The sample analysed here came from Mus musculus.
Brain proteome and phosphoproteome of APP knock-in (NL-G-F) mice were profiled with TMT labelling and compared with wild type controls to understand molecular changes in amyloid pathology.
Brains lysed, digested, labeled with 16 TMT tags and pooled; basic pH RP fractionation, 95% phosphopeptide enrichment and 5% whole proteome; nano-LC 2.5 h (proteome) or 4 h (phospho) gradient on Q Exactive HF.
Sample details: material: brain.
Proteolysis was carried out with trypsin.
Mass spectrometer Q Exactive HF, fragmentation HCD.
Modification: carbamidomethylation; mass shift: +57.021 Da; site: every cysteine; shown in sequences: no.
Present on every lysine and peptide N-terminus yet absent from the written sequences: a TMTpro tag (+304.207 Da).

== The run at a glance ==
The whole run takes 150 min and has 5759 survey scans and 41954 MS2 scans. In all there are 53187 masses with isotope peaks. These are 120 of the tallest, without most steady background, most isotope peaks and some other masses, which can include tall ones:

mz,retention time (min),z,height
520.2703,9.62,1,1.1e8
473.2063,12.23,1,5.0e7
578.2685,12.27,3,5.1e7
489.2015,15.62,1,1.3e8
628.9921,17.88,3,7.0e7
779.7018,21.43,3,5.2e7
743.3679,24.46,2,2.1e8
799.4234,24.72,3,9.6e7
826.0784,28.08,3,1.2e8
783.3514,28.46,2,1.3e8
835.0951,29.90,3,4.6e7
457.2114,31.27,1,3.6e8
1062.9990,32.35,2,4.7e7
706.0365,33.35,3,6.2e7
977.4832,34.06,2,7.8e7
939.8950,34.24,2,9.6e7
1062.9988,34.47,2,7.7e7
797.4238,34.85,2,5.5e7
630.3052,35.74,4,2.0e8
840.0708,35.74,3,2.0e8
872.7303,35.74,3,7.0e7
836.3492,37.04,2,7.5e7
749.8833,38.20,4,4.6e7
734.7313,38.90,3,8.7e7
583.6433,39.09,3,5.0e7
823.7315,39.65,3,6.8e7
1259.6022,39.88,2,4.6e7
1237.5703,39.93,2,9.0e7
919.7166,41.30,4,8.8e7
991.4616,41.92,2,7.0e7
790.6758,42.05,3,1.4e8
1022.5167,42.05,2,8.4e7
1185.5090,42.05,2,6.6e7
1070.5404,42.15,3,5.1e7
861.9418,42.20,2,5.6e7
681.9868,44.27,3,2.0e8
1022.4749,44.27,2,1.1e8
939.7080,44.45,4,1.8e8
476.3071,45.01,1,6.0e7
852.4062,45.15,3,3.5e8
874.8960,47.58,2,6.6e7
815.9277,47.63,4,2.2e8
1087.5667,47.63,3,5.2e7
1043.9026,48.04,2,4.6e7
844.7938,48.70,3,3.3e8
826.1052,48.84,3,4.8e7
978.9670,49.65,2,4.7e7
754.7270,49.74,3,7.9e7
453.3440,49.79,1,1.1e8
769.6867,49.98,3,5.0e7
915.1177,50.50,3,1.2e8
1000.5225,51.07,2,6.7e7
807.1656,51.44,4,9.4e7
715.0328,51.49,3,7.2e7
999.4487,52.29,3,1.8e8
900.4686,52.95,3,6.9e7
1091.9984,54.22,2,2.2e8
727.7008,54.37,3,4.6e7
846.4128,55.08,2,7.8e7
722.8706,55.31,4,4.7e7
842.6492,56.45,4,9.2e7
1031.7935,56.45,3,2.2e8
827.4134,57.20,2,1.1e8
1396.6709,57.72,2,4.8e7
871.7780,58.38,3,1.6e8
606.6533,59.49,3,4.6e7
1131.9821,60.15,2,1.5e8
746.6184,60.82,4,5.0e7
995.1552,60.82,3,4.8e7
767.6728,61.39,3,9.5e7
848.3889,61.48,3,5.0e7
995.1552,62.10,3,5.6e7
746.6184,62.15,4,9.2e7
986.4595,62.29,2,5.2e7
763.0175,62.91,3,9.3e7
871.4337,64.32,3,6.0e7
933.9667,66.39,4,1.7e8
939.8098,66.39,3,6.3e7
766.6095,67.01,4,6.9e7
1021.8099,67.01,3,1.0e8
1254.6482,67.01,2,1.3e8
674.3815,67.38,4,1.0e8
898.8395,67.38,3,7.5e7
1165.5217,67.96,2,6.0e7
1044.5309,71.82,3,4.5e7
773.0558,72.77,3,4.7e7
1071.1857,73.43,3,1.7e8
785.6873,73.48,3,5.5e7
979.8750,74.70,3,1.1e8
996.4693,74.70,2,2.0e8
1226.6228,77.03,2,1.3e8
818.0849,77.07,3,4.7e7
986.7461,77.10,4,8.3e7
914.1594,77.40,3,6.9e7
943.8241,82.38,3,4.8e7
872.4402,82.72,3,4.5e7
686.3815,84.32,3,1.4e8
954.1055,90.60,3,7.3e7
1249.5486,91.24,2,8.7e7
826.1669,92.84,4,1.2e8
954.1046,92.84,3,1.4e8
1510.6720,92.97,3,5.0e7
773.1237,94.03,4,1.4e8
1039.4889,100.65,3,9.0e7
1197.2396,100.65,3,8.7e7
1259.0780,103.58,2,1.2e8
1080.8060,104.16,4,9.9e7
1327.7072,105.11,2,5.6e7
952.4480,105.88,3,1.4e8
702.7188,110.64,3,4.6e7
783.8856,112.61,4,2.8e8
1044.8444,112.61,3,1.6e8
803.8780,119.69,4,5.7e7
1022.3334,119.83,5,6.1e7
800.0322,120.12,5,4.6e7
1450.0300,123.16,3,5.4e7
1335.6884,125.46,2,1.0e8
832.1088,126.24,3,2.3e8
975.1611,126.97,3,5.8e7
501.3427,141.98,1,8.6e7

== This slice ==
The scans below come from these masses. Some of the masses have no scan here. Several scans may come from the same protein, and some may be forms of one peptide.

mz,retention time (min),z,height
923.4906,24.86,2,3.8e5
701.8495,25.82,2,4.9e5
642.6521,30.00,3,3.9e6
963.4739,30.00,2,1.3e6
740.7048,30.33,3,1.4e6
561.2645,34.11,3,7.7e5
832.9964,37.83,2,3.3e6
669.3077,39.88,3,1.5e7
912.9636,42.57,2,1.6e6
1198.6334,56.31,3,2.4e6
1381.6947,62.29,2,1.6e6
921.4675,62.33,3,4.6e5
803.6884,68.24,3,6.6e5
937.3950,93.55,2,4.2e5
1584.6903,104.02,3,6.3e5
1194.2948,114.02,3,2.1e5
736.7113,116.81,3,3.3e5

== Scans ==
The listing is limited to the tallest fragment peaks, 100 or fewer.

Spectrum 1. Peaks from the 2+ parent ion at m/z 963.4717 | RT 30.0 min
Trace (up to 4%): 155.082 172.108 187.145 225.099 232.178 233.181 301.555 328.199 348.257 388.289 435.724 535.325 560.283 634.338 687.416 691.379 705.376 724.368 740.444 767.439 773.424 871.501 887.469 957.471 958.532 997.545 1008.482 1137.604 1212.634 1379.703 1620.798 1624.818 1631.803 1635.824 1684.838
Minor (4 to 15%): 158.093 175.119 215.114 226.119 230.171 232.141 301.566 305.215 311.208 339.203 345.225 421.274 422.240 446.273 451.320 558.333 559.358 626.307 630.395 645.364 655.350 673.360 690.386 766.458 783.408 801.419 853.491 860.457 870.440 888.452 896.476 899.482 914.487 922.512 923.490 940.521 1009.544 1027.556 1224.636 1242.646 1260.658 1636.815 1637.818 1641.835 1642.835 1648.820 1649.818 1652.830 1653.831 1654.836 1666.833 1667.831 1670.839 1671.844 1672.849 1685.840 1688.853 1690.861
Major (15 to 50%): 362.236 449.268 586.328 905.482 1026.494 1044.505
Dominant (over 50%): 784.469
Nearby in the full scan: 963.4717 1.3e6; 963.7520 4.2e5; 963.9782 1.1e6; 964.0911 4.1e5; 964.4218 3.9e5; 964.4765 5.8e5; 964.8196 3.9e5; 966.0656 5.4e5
Proposed peptide: GSHSQSSS[Phospho]PGALTLGR (prob. 0.85) / GSHSQSS[Phospho]SPGALTLGR (prob. 0.05)
Source protein: Synapsin-1 (Syn1, O88935)
Labelled peaks (top candidate): int PG 155.082, y1-NH3 158.093, y1 175.119, y2-NH3 215.114, int SH 225.099, int PGA 226.119, y2 232.141, intact tag 305.215, y3-NH3 328.199, int PGAL 339.203, y3 345.225, b1 362.236, a2 421.274, y4 446.273, b2 449.268, a3 558.333, y5 559.358, b3 586.328, y6 630.395, a4 645.364, b4-H2O 655.350, b4 673.360, y7 687.416, y8-H2O 766.458, y8-NH3 767.439, a5 773.424, b5-H2O 783.408, y8 784.469, b5 801.419, y9-H3PO4 853.491, a6 860.457, b6-H2O 870.440, b6 888.452, parent-H3PO4^2 914.487, y10-H3PO4 940.521, b7-H2O 957.471, y11-H3PO4 1027.556, b8-H3PO4 1044.505, y13-H3PO4 1242.646, y14-H3PO4 1379.703

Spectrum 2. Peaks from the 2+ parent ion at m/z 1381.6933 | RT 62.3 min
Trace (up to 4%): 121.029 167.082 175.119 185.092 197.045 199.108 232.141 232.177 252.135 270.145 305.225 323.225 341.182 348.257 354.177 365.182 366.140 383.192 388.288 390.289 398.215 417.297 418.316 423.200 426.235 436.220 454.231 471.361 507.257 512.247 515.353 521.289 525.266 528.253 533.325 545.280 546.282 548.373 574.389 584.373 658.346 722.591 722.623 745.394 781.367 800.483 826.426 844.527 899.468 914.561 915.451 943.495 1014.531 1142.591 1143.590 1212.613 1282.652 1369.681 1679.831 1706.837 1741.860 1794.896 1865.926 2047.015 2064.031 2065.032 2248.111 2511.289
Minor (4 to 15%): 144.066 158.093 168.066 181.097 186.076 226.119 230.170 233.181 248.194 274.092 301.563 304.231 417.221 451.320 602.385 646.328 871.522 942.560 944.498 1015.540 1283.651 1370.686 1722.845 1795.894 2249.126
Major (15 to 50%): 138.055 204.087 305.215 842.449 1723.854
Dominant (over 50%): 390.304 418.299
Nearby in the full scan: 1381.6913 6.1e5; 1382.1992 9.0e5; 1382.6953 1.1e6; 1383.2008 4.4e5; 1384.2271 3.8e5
Proposed peptide: LPSPTAAPQQS[Phospho]ASQATPVTQGQGR (prob. 0.60) / LPSPTAAPQQSAS[Phospho]QATPVTQGQGR (prob. 0.40)
Source protein: Synapsin-1 (Syn1, O88935)
Labelled peaks (top candidate): y1-NH3 158.093, int PS-H2O 167.082, y1 175.119, int PT-H2O 181.097, int PS 185.092, int PT 199.108, int PQ 226.119, y2 232.141, int PTA-H2O 252.135, int PTA 270.145, intact tag 305.215, int PTAA 341.182, int PQQ 354.177, int PSPT 383.192, a1 390.304, y4 417.221, b1 418.299, int PVTQ 426.235, int PSPTA 454.231, b2 515.353, int PSPTAA 525.266, y5-NH3 528.253, y5 545.280, a3 574.389, b3-H2O 584.373, b3 602.385, y6 646.328, y7 745.394, b5 800.483, y8 842.449, b6 871.522, a7 914.561, b7 942.560, y9 943.495, y10 1014.531, y11 1142.591, y11 M+1 1143.590, y13-H2O 1282.652, y14-H3PO4 1369.681, y14-H3PO4 M+1 1370.686, y17-H3PO4 1722.845

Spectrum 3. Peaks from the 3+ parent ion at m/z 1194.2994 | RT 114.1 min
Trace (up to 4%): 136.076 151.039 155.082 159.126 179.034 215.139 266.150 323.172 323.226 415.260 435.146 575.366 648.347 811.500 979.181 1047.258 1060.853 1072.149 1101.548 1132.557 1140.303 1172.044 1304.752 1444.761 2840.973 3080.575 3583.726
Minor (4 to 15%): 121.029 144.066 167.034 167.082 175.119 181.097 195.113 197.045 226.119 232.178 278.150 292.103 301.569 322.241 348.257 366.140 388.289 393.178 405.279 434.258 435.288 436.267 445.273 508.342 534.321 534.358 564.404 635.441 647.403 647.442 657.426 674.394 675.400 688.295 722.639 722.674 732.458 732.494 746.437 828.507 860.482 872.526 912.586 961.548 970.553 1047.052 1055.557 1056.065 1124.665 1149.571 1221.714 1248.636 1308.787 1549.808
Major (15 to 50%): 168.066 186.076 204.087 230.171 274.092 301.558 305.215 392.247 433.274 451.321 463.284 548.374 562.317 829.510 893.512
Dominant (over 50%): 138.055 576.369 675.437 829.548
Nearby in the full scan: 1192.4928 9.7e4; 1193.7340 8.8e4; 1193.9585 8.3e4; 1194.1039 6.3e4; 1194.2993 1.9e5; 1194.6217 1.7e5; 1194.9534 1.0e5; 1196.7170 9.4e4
Proposed peptide: QELANSSDVT[Phospho]LPDRPLSPPLTAPPTM[Oxidation]K at M+1 (prob. 0.45) / QELANSSDVTLPDRPLS[Phospho]PPLTAPPTM[Oxidation]K at M+1 (prob. 0.40)
Source protein: Rap1 GTPase-activating protein 2 (Rap1gap2, Q5SVL6)
Labelled peaks (top candidate): intact tag 305.215, a1 405.279, b1 433.274, y1 451.321, a2 534.321, y2-CH4SO 534.358, b2 562.317, a3 647.403, b3 675.400, y4-CH4SO 732.458, b4 746.437, y5-CH4SO 829.510, b5 860.482, y5 893.512, b17-H3PO4^2 1055.557, b17-H3PO4^2 M+1 1056.065, b8 1149.571, b9 1248.636, y10-CH4SO 1308.787, b11-H3PO4 1444.761

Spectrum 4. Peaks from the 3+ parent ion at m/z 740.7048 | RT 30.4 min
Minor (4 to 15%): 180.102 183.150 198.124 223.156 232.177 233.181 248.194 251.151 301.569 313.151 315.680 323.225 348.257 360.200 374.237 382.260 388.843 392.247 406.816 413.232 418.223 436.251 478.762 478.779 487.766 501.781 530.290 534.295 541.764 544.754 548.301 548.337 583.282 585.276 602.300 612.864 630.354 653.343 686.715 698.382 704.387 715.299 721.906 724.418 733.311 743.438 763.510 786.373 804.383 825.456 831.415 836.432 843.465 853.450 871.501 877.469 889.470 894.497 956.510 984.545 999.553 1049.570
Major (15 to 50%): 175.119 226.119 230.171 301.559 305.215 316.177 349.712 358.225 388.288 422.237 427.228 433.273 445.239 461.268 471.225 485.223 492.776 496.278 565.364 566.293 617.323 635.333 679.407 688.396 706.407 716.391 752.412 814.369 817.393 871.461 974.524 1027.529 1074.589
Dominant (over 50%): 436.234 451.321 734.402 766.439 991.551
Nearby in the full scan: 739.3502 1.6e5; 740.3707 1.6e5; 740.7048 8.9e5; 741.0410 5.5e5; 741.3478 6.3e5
Proposed peptide: SS[Phospho]SSVHLM[Oxidation]PQSNNK (prob. 0.65) / SSS[Phospho]SVHLM[Oxidation]PQSNNK (prob. 0.20) / S[Phospho]SSSVHLM[Oxidation]PQSNNK (prob. 0.15)
Source protein: Calcium/calmodulin-dependent protein kinase type II subunit gamma (Camk2g, Q923T9)
Labelled peaks (top candidate): int PQ-CO 198.124, int HL-CO 223.156, int PQ 226.119, int HL 251.151, intact tag 305.215, int PQS 313.151, b1 392.247, b6-H3PO4^2 436.234, y1 451.321, b2-H3PO4 461.268, b6^2 485.223, y6-NH3^2 487.766, b7-H3PO4^2 492.776, y6^2 496.278, b7^2 541.764, b3-H3PO4 548.301, y2-NH3 548.337, y2 565.364, b8-H3PO4^2 566.293, b4-H3PO4 635.333, y3 679.407, b4-H2O 715.299, b4 733.311, b5-H3PO4 734.402, y4 766.439, b5-H2O 814.369, b6-H3PO4 871.461, y5-NH3 877.469, y5 894.497, y6-NH3 974.524, b7-H3PO4 984.545, y6 991.551, y7-CH4SO 1074.589

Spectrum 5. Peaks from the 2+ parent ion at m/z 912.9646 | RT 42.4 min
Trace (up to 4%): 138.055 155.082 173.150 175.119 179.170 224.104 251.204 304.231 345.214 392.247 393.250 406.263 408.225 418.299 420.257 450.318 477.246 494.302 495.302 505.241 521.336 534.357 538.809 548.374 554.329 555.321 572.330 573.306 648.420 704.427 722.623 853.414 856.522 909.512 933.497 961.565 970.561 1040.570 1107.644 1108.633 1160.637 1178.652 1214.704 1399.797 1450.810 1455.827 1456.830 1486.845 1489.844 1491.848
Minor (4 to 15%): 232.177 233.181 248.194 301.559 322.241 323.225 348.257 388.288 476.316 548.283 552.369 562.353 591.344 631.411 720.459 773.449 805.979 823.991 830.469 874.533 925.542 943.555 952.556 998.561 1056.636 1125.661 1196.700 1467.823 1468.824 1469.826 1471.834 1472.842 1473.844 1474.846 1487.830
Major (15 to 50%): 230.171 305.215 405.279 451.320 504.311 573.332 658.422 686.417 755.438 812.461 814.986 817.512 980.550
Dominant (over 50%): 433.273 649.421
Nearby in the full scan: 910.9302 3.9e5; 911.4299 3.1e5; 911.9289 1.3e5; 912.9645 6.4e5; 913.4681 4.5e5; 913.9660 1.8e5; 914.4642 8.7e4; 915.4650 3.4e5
Proposed peptide: QAS[Phospho]IS[Phospho]GPAPTK (prob. 0.99)
Source protein: Synapsin-1 (Syn1, O88935)
Labelled peaks: int GP 155.082, intact tag 305.215, a1 405.279, b1 433.273, y1 451.320, a2 476.316, b2 504.311, y2-H2O 534.357, y2 552.369, b3-H3PO4 573.332, y3-H2O 631.411, y3 649.421, b4-H3PO4 686.417, y4 720.459, y5 817.512, b5-H3PO4 853.414, y6-H2O 856.522, y6 874.533, y7-H3PO4 943.555, y8-H3PO4 1056.636

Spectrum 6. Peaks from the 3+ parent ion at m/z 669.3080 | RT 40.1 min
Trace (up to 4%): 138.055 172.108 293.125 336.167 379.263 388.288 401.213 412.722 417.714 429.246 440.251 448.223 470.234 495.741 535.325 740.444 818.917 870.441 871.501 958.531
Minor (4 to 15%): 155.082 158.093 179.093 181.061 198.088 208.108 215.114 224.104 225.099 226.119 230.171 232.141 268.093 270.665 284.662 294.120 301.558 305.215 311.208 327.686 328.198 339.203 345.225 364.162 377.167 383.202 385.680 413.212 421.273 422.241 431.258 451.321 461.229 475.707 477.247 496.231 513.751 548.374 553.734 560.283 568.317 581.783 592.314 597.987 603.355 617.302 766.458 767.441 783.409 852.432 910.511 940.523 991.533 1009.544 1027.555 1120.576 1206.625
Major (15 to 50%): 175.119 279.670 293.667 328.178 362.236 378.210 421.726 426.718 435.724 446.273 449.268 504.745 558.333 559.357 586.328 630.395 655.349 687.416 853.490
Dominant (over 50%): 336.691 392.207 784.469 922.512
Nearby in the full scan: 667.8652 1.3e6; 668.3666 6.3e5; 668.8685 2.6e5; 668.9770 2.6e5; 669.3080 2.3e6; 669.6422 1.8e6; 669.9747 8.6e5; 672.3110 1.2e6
Compared with scan 1, the neutral mass is about 79.97 Da heavier. Shared peaks include that scan's y1, y2, y3, y4, y5, y6, y7 and y8.
Proposed peptide: GSHS[Phospho]QSSS[Phospho]PGALTLGR (prob. 0.65) / GSHS[Phospho]QSS[Phospho]SPGALTLGR (prob. 0.25) / GSHS[Phospho]QS[Phospho]SSPGALTLGR (prob. 0.05)
Source protein: Synapsin-1 (Syn1, O88935)
Labelled peaks (top candidate): int PG 155.082, y1-NH3 158.093, y1 175.119, y2-NH3 215.114, int SH 225.099, int PGA 226.119, y2 232.141, b3-H2O^2 284.662, b3^2 293.667, intact tag 305.215, b4-H3PO4^2 328.178, y3-NH3 328.198, int PGAL 339.203, y3 345.225, b1 362.236, b4^2 377.167, b5-H3PO4^2 392.207, a2 421.273, y4-NH3 429.246, b2-H2O 431.258, b6-H3PO4^2 435.724, int PGALT 440.251, y4 446.273, b2 449.268, b6-H2O^2 475.707, a3 558.333, y5 559.357, b3-H2O 568.317, b3 586.328, y6 630.395, b4-H3PO4 655.349, y7 687.416, y8-H2O 766.458, y8-NH3 767.441, b5-H3PO4 783.409, y8 784.469, y9-H3PO4 853.490, b6-H3PO4 870.441, y10-H3PO4 940.523, y11-H3PO4 1027.555

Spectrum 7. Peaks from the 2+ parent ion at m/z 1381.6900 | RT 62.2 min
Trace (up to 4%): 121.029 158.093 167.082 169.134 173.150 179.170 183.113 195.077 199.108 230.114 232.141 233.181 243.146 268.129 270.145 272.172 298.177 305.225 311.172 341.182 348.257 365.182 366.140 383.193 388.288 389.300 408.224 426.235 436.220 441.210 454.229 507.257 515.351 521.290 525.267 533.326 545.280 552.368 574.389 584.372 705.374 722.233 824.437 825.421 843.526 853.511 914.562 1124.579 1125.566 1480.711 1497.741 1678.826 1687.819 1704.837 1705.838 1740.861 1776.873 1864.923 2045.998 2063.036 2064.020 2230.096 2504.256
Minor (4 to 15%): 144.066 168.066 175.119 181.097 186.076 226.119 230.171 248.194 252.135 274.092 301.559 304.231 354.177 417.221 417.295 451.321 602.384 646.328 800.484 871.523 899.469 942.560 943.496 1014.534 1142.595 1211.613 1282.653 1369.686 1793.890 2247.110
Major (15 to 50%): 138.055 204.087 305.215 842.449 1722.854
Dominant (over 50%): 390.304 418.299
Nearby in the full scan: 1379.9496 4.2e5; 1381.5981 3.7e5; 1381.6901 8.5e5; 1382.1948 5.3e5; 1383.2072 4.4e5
Proposed peptide: LPSPTAAPQQSAS[Phospho]QATPVTQGQGR (prob. 0.95)
Source protein: Synapsin-1 (Syn1, O88935)
Labelled peaks: y1-NH3 158.093, y1 175.119, int PT-H2O 181.097, int PT 199.108, int PQ 226.119, int TQ 230.114, y2 232.141, int PTA-H2O 252.135, int PTA 270.145, int TPV 298.177, intact tag 305.215, int PTAA 341.182, int PQQ 354.177, int PSPT 383.193, a1 390.304, y4 417.221, b1 418.299, int PVTQ 426.235, int PQQS 441.210, int PSPTA 454.229, b2 515.351, int PSPTAA 525.267, y5 545.280, a3 574.389, b3-H2O 584.372, b3 602.384, y6 646.328, b5 800.484, y8-H2O 824.437, y8-NH3 825.421, y8 842.449, a6 843.526, b6-H2O 853.511, b6 871.523, a7 914.562, b7 942.560, y9 943.496, y10 1014.534, y11-H2O 1124.579, y11-NH3 1125.566, y11 1142.595, y12-H3PO4 1211.613, y13-H3PO4 1282.653, y14-H3PO4 1369.686, y15-H3PO4 1497.741, y17-H3PO4 1722.854, y18-H3PO4 1793.890, y19-H3PO4 1864.923, y21-H3PO4 2063.036, y23-H3PO4 2247.110

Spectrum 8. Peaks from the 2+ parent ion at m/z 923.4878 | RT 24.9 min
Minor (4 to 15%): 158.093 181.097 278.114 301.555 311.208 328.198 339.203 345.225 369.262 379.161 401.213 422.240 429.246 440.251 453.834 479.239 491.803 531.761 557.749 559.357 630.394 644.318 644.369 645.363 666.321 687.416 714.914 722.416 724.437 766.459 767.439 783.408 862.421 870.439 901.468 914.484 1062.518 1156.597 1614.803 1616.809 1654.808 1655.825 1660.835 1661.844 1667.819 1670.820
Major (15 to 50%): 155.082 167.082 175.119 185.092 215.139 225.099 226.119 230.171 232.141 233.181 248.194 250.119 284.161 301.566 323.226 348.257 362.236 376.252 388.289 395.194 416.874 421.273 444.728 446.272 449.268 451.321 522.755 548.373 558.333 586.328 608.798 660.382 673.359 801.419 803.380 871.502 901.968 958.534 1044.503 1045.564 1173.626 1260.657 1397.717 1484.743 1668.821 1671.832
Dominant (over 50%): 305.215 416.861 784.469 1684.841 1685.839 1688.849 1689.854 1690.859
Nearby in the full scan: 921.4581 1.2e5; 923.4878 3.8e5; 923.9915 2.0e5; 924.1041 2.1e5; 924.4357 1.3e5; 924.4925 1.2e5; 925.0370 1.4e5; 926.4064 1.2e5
Compared with scan 1, the neutral mass is about 79.97 Da lighter. The peaks in common include scan 1's y1, y2, y3, y4, y5, y6, y7 and y8.
Proposed peptide: GSHSQSSSPGALTLGR (prob. 0.99)
Source protein: Synapsin-1 (Syn1, O88935)
Labelled peaks: y1-NH3 158.093, y1 175.119, int PGA 226.119, y2 232.141, intact tag 305.215, y3-NH3 328.198, int PGAL 339.203, y3 345.225, b1 362.236, a2 421.273, y4-NH3 429.246, int PGALT 440.251, y4 446.272, b2 449.268, b8-H2O^2 522.755, b8^2 531.761, a3 558.333, y5 559.357, b3 586.328, b10^2 608.798, y6 630.394, b11^2 644.318, a4 645.363, b4 673.359, y7 687.416, y8-H2O 766.459, y8-NH3 767.439, b5-H2O 783.408, y8 784.469, b5 801.419, b6-H2O 870.439, y9 871.502, parent-H2O^2 914.484, y10 958.534, b8-H2O 1044.503, y11 1045.564, b8 1062.518, y12-NH3 1156.597, y12 1173.626, y13 1260.657, y14 1397.717, y15 1484.743

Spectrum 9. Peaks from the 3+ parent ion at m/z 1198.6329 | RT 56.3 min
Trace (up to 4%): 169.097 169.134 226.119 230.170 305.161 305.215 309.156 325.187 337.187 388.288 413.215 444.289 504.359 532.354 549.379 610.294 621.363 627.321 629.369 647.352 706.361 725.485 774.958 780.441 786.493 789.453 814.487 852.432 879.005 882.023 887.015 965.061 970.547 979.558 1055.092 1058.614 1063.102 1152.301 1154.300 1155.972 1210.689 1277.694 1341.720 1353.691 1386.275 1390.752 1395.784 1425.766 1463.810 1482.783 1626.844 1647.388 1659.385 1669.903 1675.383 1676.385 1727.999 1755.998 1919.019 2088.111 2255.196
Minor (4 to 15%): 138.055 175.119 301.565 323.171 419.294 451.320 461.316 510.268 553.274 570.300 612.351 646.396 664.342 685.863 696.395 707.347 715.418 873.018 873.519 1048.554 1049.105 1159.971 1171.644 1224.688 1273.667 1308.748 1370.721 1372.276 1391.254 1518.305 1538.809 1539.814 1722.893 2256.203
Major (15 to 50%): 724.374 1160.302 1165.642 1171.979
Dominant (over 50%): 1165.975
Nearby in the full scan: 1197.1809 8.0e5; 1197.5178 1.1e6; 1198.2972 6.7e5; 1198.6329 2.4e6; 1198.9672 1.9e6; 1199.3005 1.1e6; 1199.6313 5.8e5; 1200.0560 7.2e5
Proposed peptide: RANS[Phospho]VQAARPAPAPVPSPAPPQPVQPGPPGGSR at M+1 (prob. 0.95)
Source protein: Rabphilin-3A (Rph3a, P47708)
Labelled peaks: y1 175.119, y7-H2O^2 305.161, intact tag 305.215, int GPPG 309.156, int PPQ 323.171, int QPV 325.187, int PAPA 337.187, b1 461.316, a2 504.359, b2 532.354, y6-NH3 553.274, y6 570.300, y7-NH3 610.294, y7 627.321, b3-NH3 629.369, b3 646.396, int PPQPVQ 647.352, y14^2 685.863, y8-H2O 706.361, y8-NH3 707.347, b4-H3PO4 715.418, y8 724.374, b5-H3PO4 814.487, y9 852.432, b15-H3PO4^2 887.015, y11 1048.554, b19-H3PO4^2 1063.102, parent-H3PO4^3 1165.642, parent-H3PO4^3 M+1 1165.975, y13 1273.667, y14-NH3 1353.691, y14 1370.721, b25-H3PO4^2 1386.275, y29^2 1390.752, y29^2 M+1 1391.254, y16 1538.809, y16 M+1 1539.814, y18 1722.893, y20 1919.019, y24 2255.196, y24 M+1 2256.203

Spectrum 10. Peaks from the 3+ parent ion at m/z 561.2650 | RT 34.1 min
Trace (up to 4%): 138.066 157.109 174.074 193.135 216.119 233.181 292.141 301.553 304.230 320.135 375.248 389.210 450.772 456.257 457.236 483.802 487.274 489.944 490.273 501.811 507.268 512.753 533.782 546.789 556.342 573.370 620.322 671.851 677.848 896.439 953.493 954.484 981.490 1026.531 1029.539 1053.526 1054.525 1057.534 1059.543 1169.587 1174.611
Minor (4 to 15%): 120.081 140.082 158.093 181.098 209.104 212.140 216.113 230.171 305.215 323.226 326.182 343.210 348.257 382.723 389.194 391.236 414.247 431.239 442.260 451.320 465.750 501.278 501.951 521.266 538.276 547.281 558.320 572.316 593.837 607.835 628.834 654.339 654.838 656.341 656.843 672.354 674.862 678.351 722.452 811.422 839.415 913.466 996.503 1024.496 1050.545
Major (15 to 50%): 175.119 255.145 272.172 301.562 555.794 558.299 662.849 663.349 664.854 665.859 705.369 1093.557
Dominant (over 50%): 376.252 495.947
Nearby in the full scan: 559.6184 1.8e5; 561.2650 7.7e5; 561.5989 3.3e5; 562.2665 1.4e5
Proposed peptide: APT[Phospho]S[Phospho]RFGSAAPR (prob. 0.99)
Source protein: Metabotropic glutamate receptor 2 (Grm2, Q14BI2)
Labelled peaks: imm F 120.081, y1-H2O 157.109, y1-NH3 158.093, y1 175.119, y2-NH3 255.145, y2 272.172, intact tag 305.215, y3-NH3 326.182, y3 343.210, a1 348.257, b1 376.252, y4 414.247, y8^2 431.239, y9-H3PO4^2 465.750, y5 501.278, b3-H3PO4 556.342, y6 558.299, y7 705.369

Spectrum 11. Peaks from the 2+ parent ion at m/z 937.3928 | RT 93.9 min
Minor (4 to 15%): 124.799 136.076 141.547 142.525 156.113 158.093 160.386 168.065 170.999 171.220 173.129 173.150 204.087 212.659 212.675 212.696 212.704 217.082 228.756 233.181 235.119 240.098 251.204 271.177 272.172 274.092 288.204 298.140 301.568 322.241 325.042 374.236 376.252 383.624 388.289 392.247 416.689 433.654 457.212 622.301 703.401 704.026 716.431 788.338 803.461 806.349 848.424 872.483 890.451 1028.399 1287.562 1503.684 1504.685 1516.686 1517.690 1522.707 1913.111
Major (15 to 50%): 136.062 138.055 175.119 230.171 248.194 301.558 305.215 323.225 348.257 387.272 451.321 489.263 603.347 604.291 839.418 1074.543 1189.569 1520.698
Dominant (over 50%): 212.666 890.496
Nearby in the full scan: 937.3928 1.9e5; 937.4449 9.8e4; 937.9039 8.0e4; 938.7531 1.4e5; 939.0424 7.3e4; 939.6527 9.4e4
Proposed peptide: S[Phospho]DDSDS[Phospho]SLSEVLR (prob. 0.80) / S[Phospho]DDS[Phospho]DSSLSEVLR (prob. 0.15)
Source protein: Kinesin-like protein KIF21B (Kif21b, Q9QXL1)
Labelled peaks (top candidate): y1-NH3 158.093, y1 175.119, y2-NH3 271.177, y2 288.204, intact tag 305.215, y3 387.272, b2-H3PO4 489.263, y5 603.347, b3-H3PO4 604.291, y6 716.431, y7 803.461, b5-H3PO4 806.349, y8-H3PO4 872.483, y10-H3PO4 1074.543, y11-H3PO4 1189.569

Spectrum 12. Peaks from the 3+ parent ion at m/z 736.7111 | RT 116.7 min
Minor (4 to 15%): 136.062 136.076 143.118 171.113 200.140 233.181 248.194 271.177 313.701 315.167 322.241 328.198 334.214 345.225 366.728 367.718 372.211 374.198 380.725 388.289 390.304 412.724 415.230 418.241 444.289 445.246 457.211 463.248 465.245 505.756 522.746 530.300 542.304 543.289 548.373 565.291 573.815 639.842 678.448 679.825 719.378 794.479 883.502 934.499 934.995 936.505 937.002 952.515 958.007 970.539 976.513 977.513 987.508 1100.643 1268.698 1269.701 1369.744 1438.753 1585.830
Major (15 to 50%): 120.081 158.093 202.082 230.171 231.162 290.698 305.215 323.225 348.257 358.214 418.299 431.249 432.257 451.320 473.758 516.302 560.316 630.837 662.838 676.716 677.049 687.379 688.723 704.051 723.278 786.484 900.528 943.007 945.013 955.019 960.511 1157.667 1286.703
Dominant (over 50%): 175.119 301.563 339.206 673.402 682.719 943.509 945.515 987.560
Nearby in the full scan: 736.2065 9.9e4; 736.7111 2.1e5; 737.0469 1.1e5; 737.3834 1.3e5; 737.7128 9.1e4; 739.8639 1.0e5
Proposed peptide: RFS[Phospho]M[Oxidation]EGISNILQSGIR (prob. 0.99)
Source protein: Fasciculation and elongation protein zeta-1 (Fez1, Q8K0X8)
Labelled peaks: imm F 120.081, y1-NH3 158.093, y1 175.119, b1^2 231.162, y2-NH3 271.177, intact tag 305.215, int ISN 315.167, y3-NH3 328.198, b3-H3PO4^2 339.206, y3 345.225, b4-H3PO4^2 412.724, y4-NH3 415.230, y4 432.257, b6-H3PO4^2 505.756, y5-H2O 542.304, y5-NH3 543.289, y5 560.316, b9-H3PO4^2 662.838, y6 673.402, parent-H3PO4^3 704.051, b10-H3PO4^2 719.378, y7 786.484, y8-NH3 883.502, y8 900.528, y9-NH3 970.539, y9 987.560, y10 1100.643, y11 1157.667, y12-H2O 1268.698, y12-H2O M+1 1269.701, y12 1286.703, y13-CH4SO 1369.744

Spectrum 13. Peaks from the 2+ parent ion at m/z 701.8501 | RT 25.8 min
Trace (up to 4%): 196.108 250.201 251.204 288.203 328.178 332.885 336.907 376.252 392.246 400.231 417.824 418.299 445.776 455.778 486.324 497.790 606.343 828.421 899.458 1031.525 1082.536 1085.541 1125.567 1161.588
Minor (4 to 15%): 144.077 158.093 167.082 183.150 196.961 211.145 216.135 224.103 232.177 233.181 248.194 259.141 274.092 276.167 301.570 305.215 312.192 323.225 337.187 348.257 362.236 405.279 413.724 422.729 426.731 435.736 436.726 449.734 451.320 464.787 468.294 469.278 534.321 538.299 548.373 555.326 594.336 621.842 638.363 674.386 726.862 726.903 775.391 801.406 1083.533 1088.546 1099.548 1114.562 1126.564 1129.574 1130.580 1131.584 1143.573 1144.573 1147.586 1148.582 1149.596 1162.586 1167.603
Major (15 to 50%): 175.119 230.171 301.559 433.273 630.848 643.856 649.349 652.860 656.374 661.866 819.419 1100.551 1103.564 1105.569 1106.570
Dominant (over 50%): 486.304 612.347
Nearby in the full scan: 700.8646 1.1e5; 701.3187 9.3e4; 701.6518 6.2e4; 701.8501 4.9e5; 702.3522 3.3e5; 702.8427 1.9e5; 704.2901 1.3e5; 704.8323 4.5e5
Proposed peptide: GATDTS[Phospho]PLTR (prob. 0.98)
Source protein: Kinesin-like protein KIF21B (Kif21b, Q9QXL1)
Labelled peaks: y1-NH3 158.093, y1 175.119, y2-NH3 259.141, y2 276.167, intact tag 305.215, int PLT 312.192, b1 362.236, a2 405.279, b2 433.273, y8-H3PO4^2 436.726, y4-H2O 468.294, y4-NH3 469.278, y4 486.304, b3 534.321, y5-H3PO4 555.326, b4 649.349, parent-H3PO4^2 652.860, y6-H3PO4 656.374, b6-H3PO4 819.419

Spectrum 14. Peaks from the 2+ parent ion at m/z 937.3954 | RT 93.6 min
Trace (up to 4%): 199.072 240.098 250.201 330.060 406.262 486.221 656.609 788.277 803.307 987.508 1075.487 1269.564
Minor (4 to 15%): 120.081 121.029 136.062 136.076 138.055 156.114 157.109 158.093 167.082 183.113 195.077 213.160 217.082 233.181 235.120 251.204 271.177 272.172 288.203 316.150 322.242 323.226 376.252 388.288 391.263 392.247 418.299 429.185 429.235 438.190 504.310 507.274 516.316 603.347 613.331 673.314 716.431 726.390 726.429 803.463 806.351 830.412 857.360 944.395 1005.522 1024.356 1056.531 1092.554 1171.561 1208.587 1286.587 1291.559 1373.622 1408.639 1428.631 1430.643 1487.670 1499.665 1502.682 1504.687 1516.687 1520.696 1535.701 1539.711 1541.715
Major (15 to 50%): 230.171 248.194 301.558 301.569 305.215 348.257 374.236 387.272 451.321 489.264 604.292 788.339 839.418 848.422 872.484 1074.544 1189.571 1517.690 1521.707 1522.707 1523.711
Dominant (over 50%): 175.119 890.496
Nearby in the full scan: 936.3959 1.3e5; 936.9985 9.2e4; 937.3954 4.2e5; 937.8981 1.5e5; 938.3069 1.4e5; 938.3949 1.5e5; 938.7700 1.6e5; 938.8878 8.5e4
Proposed peptide: S[Phospho]DDS[Phospho]DSSLSEVLR (prob. 0.70) / S[Phospho]DDSDS[Phospho]SLSEVLR (prob. 0.25)
Source protein: Kinesin-like protein KIF21B (Kif21b, Q9QXL1)
Labelled peaks (top candidate): y1-H2O 157.109, y1-NH3 158.093, y1 175.119, y2-NH3 271.177, y2 288.203, intact tag 305.215, int SEV 316.150, y3 387.272, int LSEV 429.235, b2-H3PO4 489.264, y4 516.316, y5 603.347, b3-H3PO4 604.292, y6 716.431, y7 803.463, y8-H2O 872.484, y8 890.496, y9-H2O 987.508, y9 1005.522, y10-H3PO4 1074.544, y11-H3PO4 1189.571

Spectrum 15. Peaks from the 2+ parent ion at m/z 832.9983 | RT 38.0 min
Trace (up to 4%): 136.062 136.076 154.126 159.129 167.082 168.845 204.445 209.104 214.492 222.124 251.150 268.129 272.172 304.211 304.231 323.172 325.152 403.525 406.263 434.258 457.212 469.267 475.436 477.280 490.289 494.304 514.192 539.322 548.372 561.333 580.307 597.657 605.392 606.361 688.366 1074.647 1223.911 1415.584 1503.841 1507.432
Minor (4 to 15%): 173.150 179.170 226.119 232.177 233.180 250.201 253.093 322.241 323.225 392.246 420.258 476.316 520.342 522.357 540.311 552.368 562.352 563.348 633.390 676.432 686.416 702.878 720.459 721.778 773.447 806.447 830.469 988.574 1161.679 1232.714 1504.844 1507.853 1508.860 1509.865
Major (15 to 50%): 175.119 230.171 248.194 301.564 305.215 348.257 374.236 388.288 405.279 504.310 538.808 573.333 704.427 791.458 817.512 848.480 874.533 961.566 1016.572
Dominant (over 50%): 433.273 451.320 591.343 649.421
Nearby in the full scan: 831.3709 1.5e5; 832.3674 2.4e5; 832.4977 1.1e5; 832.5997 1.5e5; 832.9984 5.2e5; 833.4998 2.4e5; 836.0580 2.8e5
Against scan 5, the neutral mass is about 159.93 Da lighter. The peaks in common include that scan's b1, b2, y1, y2, y3, y4, y5 and y6.
Proposed peptide: QASISGPAPTK (prob. 0.99)
Source protein: Synapsin-1 (Syn1, O88935)
Labelled peaks: int GPA 226.119, intact tag 305.215, int GPAP 323.172, a1 405.279, b1 433.273, y1 451.320, a2 476.316, b2 504.310, y2 552.368, a3 563.348, b3-H2O 573.333, b3 591.343, y3 649.421, a4 676.432, b4-H2O 686.416, b4 704.427, y4 720.459, b5-H2O 773.447, b5 791.458, y5 817.512, b6-H2O 830.469, b6 848.480, y6 874.533, y7 961.566, a8 988.574, b8 1016.572, y8 1074.647, y9 1161.679, y10 1232.714

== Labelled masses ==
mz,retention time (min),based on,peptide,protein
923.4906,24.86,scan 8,GSHSQSSSPGALTLGR,Syn1
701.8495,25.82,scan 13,GATDTS[Phospho]PLTR,Kif21b
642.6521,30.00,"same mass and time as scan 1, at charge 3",GSHSQSSS[Phospho]PGALTLGR (site uncertain),Syn1
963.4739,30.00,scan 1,GSHSQSSS[Phospho]PGALTLGR (site uncertain),Syn1
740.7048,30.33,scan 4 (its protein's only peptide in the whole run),SS[Phospho]SSVHLM[Oxidation]PQSNNK (site uncertain),Camk2g (rests on one peptide)
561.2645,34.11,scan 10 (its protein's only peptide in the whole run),APT[Phospho]S[Phospho]RFGSAAPR,Grm2 (rests on one peptide)
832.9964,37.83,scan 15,QASISGPAPTK,Syn1
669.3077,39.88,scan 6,GSHS[Phospho]QSSS[Phospho]PGALTLGR (site uncertain),Syn1
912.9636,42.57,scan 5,QAS[Phospho]IS[Phospho]GPAPTK,Syn1
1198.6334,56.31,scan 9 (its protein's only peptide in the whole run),RANS[Phospho]VQAARPAPAPVPSPAPPQPVQPGPPGGSR at M+1,Rph3a (rests on one peptide)
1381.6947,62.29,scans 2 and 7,LPSPTAAPQQSAS[Phospho]QATPVTQGQGR,Syn1
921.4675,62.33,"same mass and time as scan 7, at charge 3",LPSPTAAPQQSAS[Phospho]QATPVTQGQGR,Syn1
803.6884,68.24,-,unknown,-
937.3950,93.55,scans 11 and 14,S[Phospho]DDSDS[Phospho]SLSEVLR (site uncertain),Kif21b
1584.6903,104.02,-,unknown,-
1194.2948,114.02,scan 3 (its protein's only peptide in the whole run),QELANSSDVT[Phospho]LPDRPLSPPLTAPPTM[Oxidation]K at M+1 (site uncertain),Rap1gap2 (rests on one peptide)
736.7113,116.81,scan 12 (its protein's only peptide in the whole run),RFS[Phospho]M[Oxidation]EGISNILQSGIR,Fez1 (rests on one peptide)

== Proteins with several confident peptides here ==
- Scans 1, 2, 5, 6, 7, 8 and 15: 3 peptides of Synapsin-1 (Syn1, O88935). These scans cover residues 431-446, 508-531 and 566-576 of its 706 residues.
- Scans 11, 13 and 14: 2 peptides of Kinesin-like protein KIF21B (Kif21b, Q9QXL1). These scans cover residues 1212-1221 and 1271-1283 of its 1668 residues.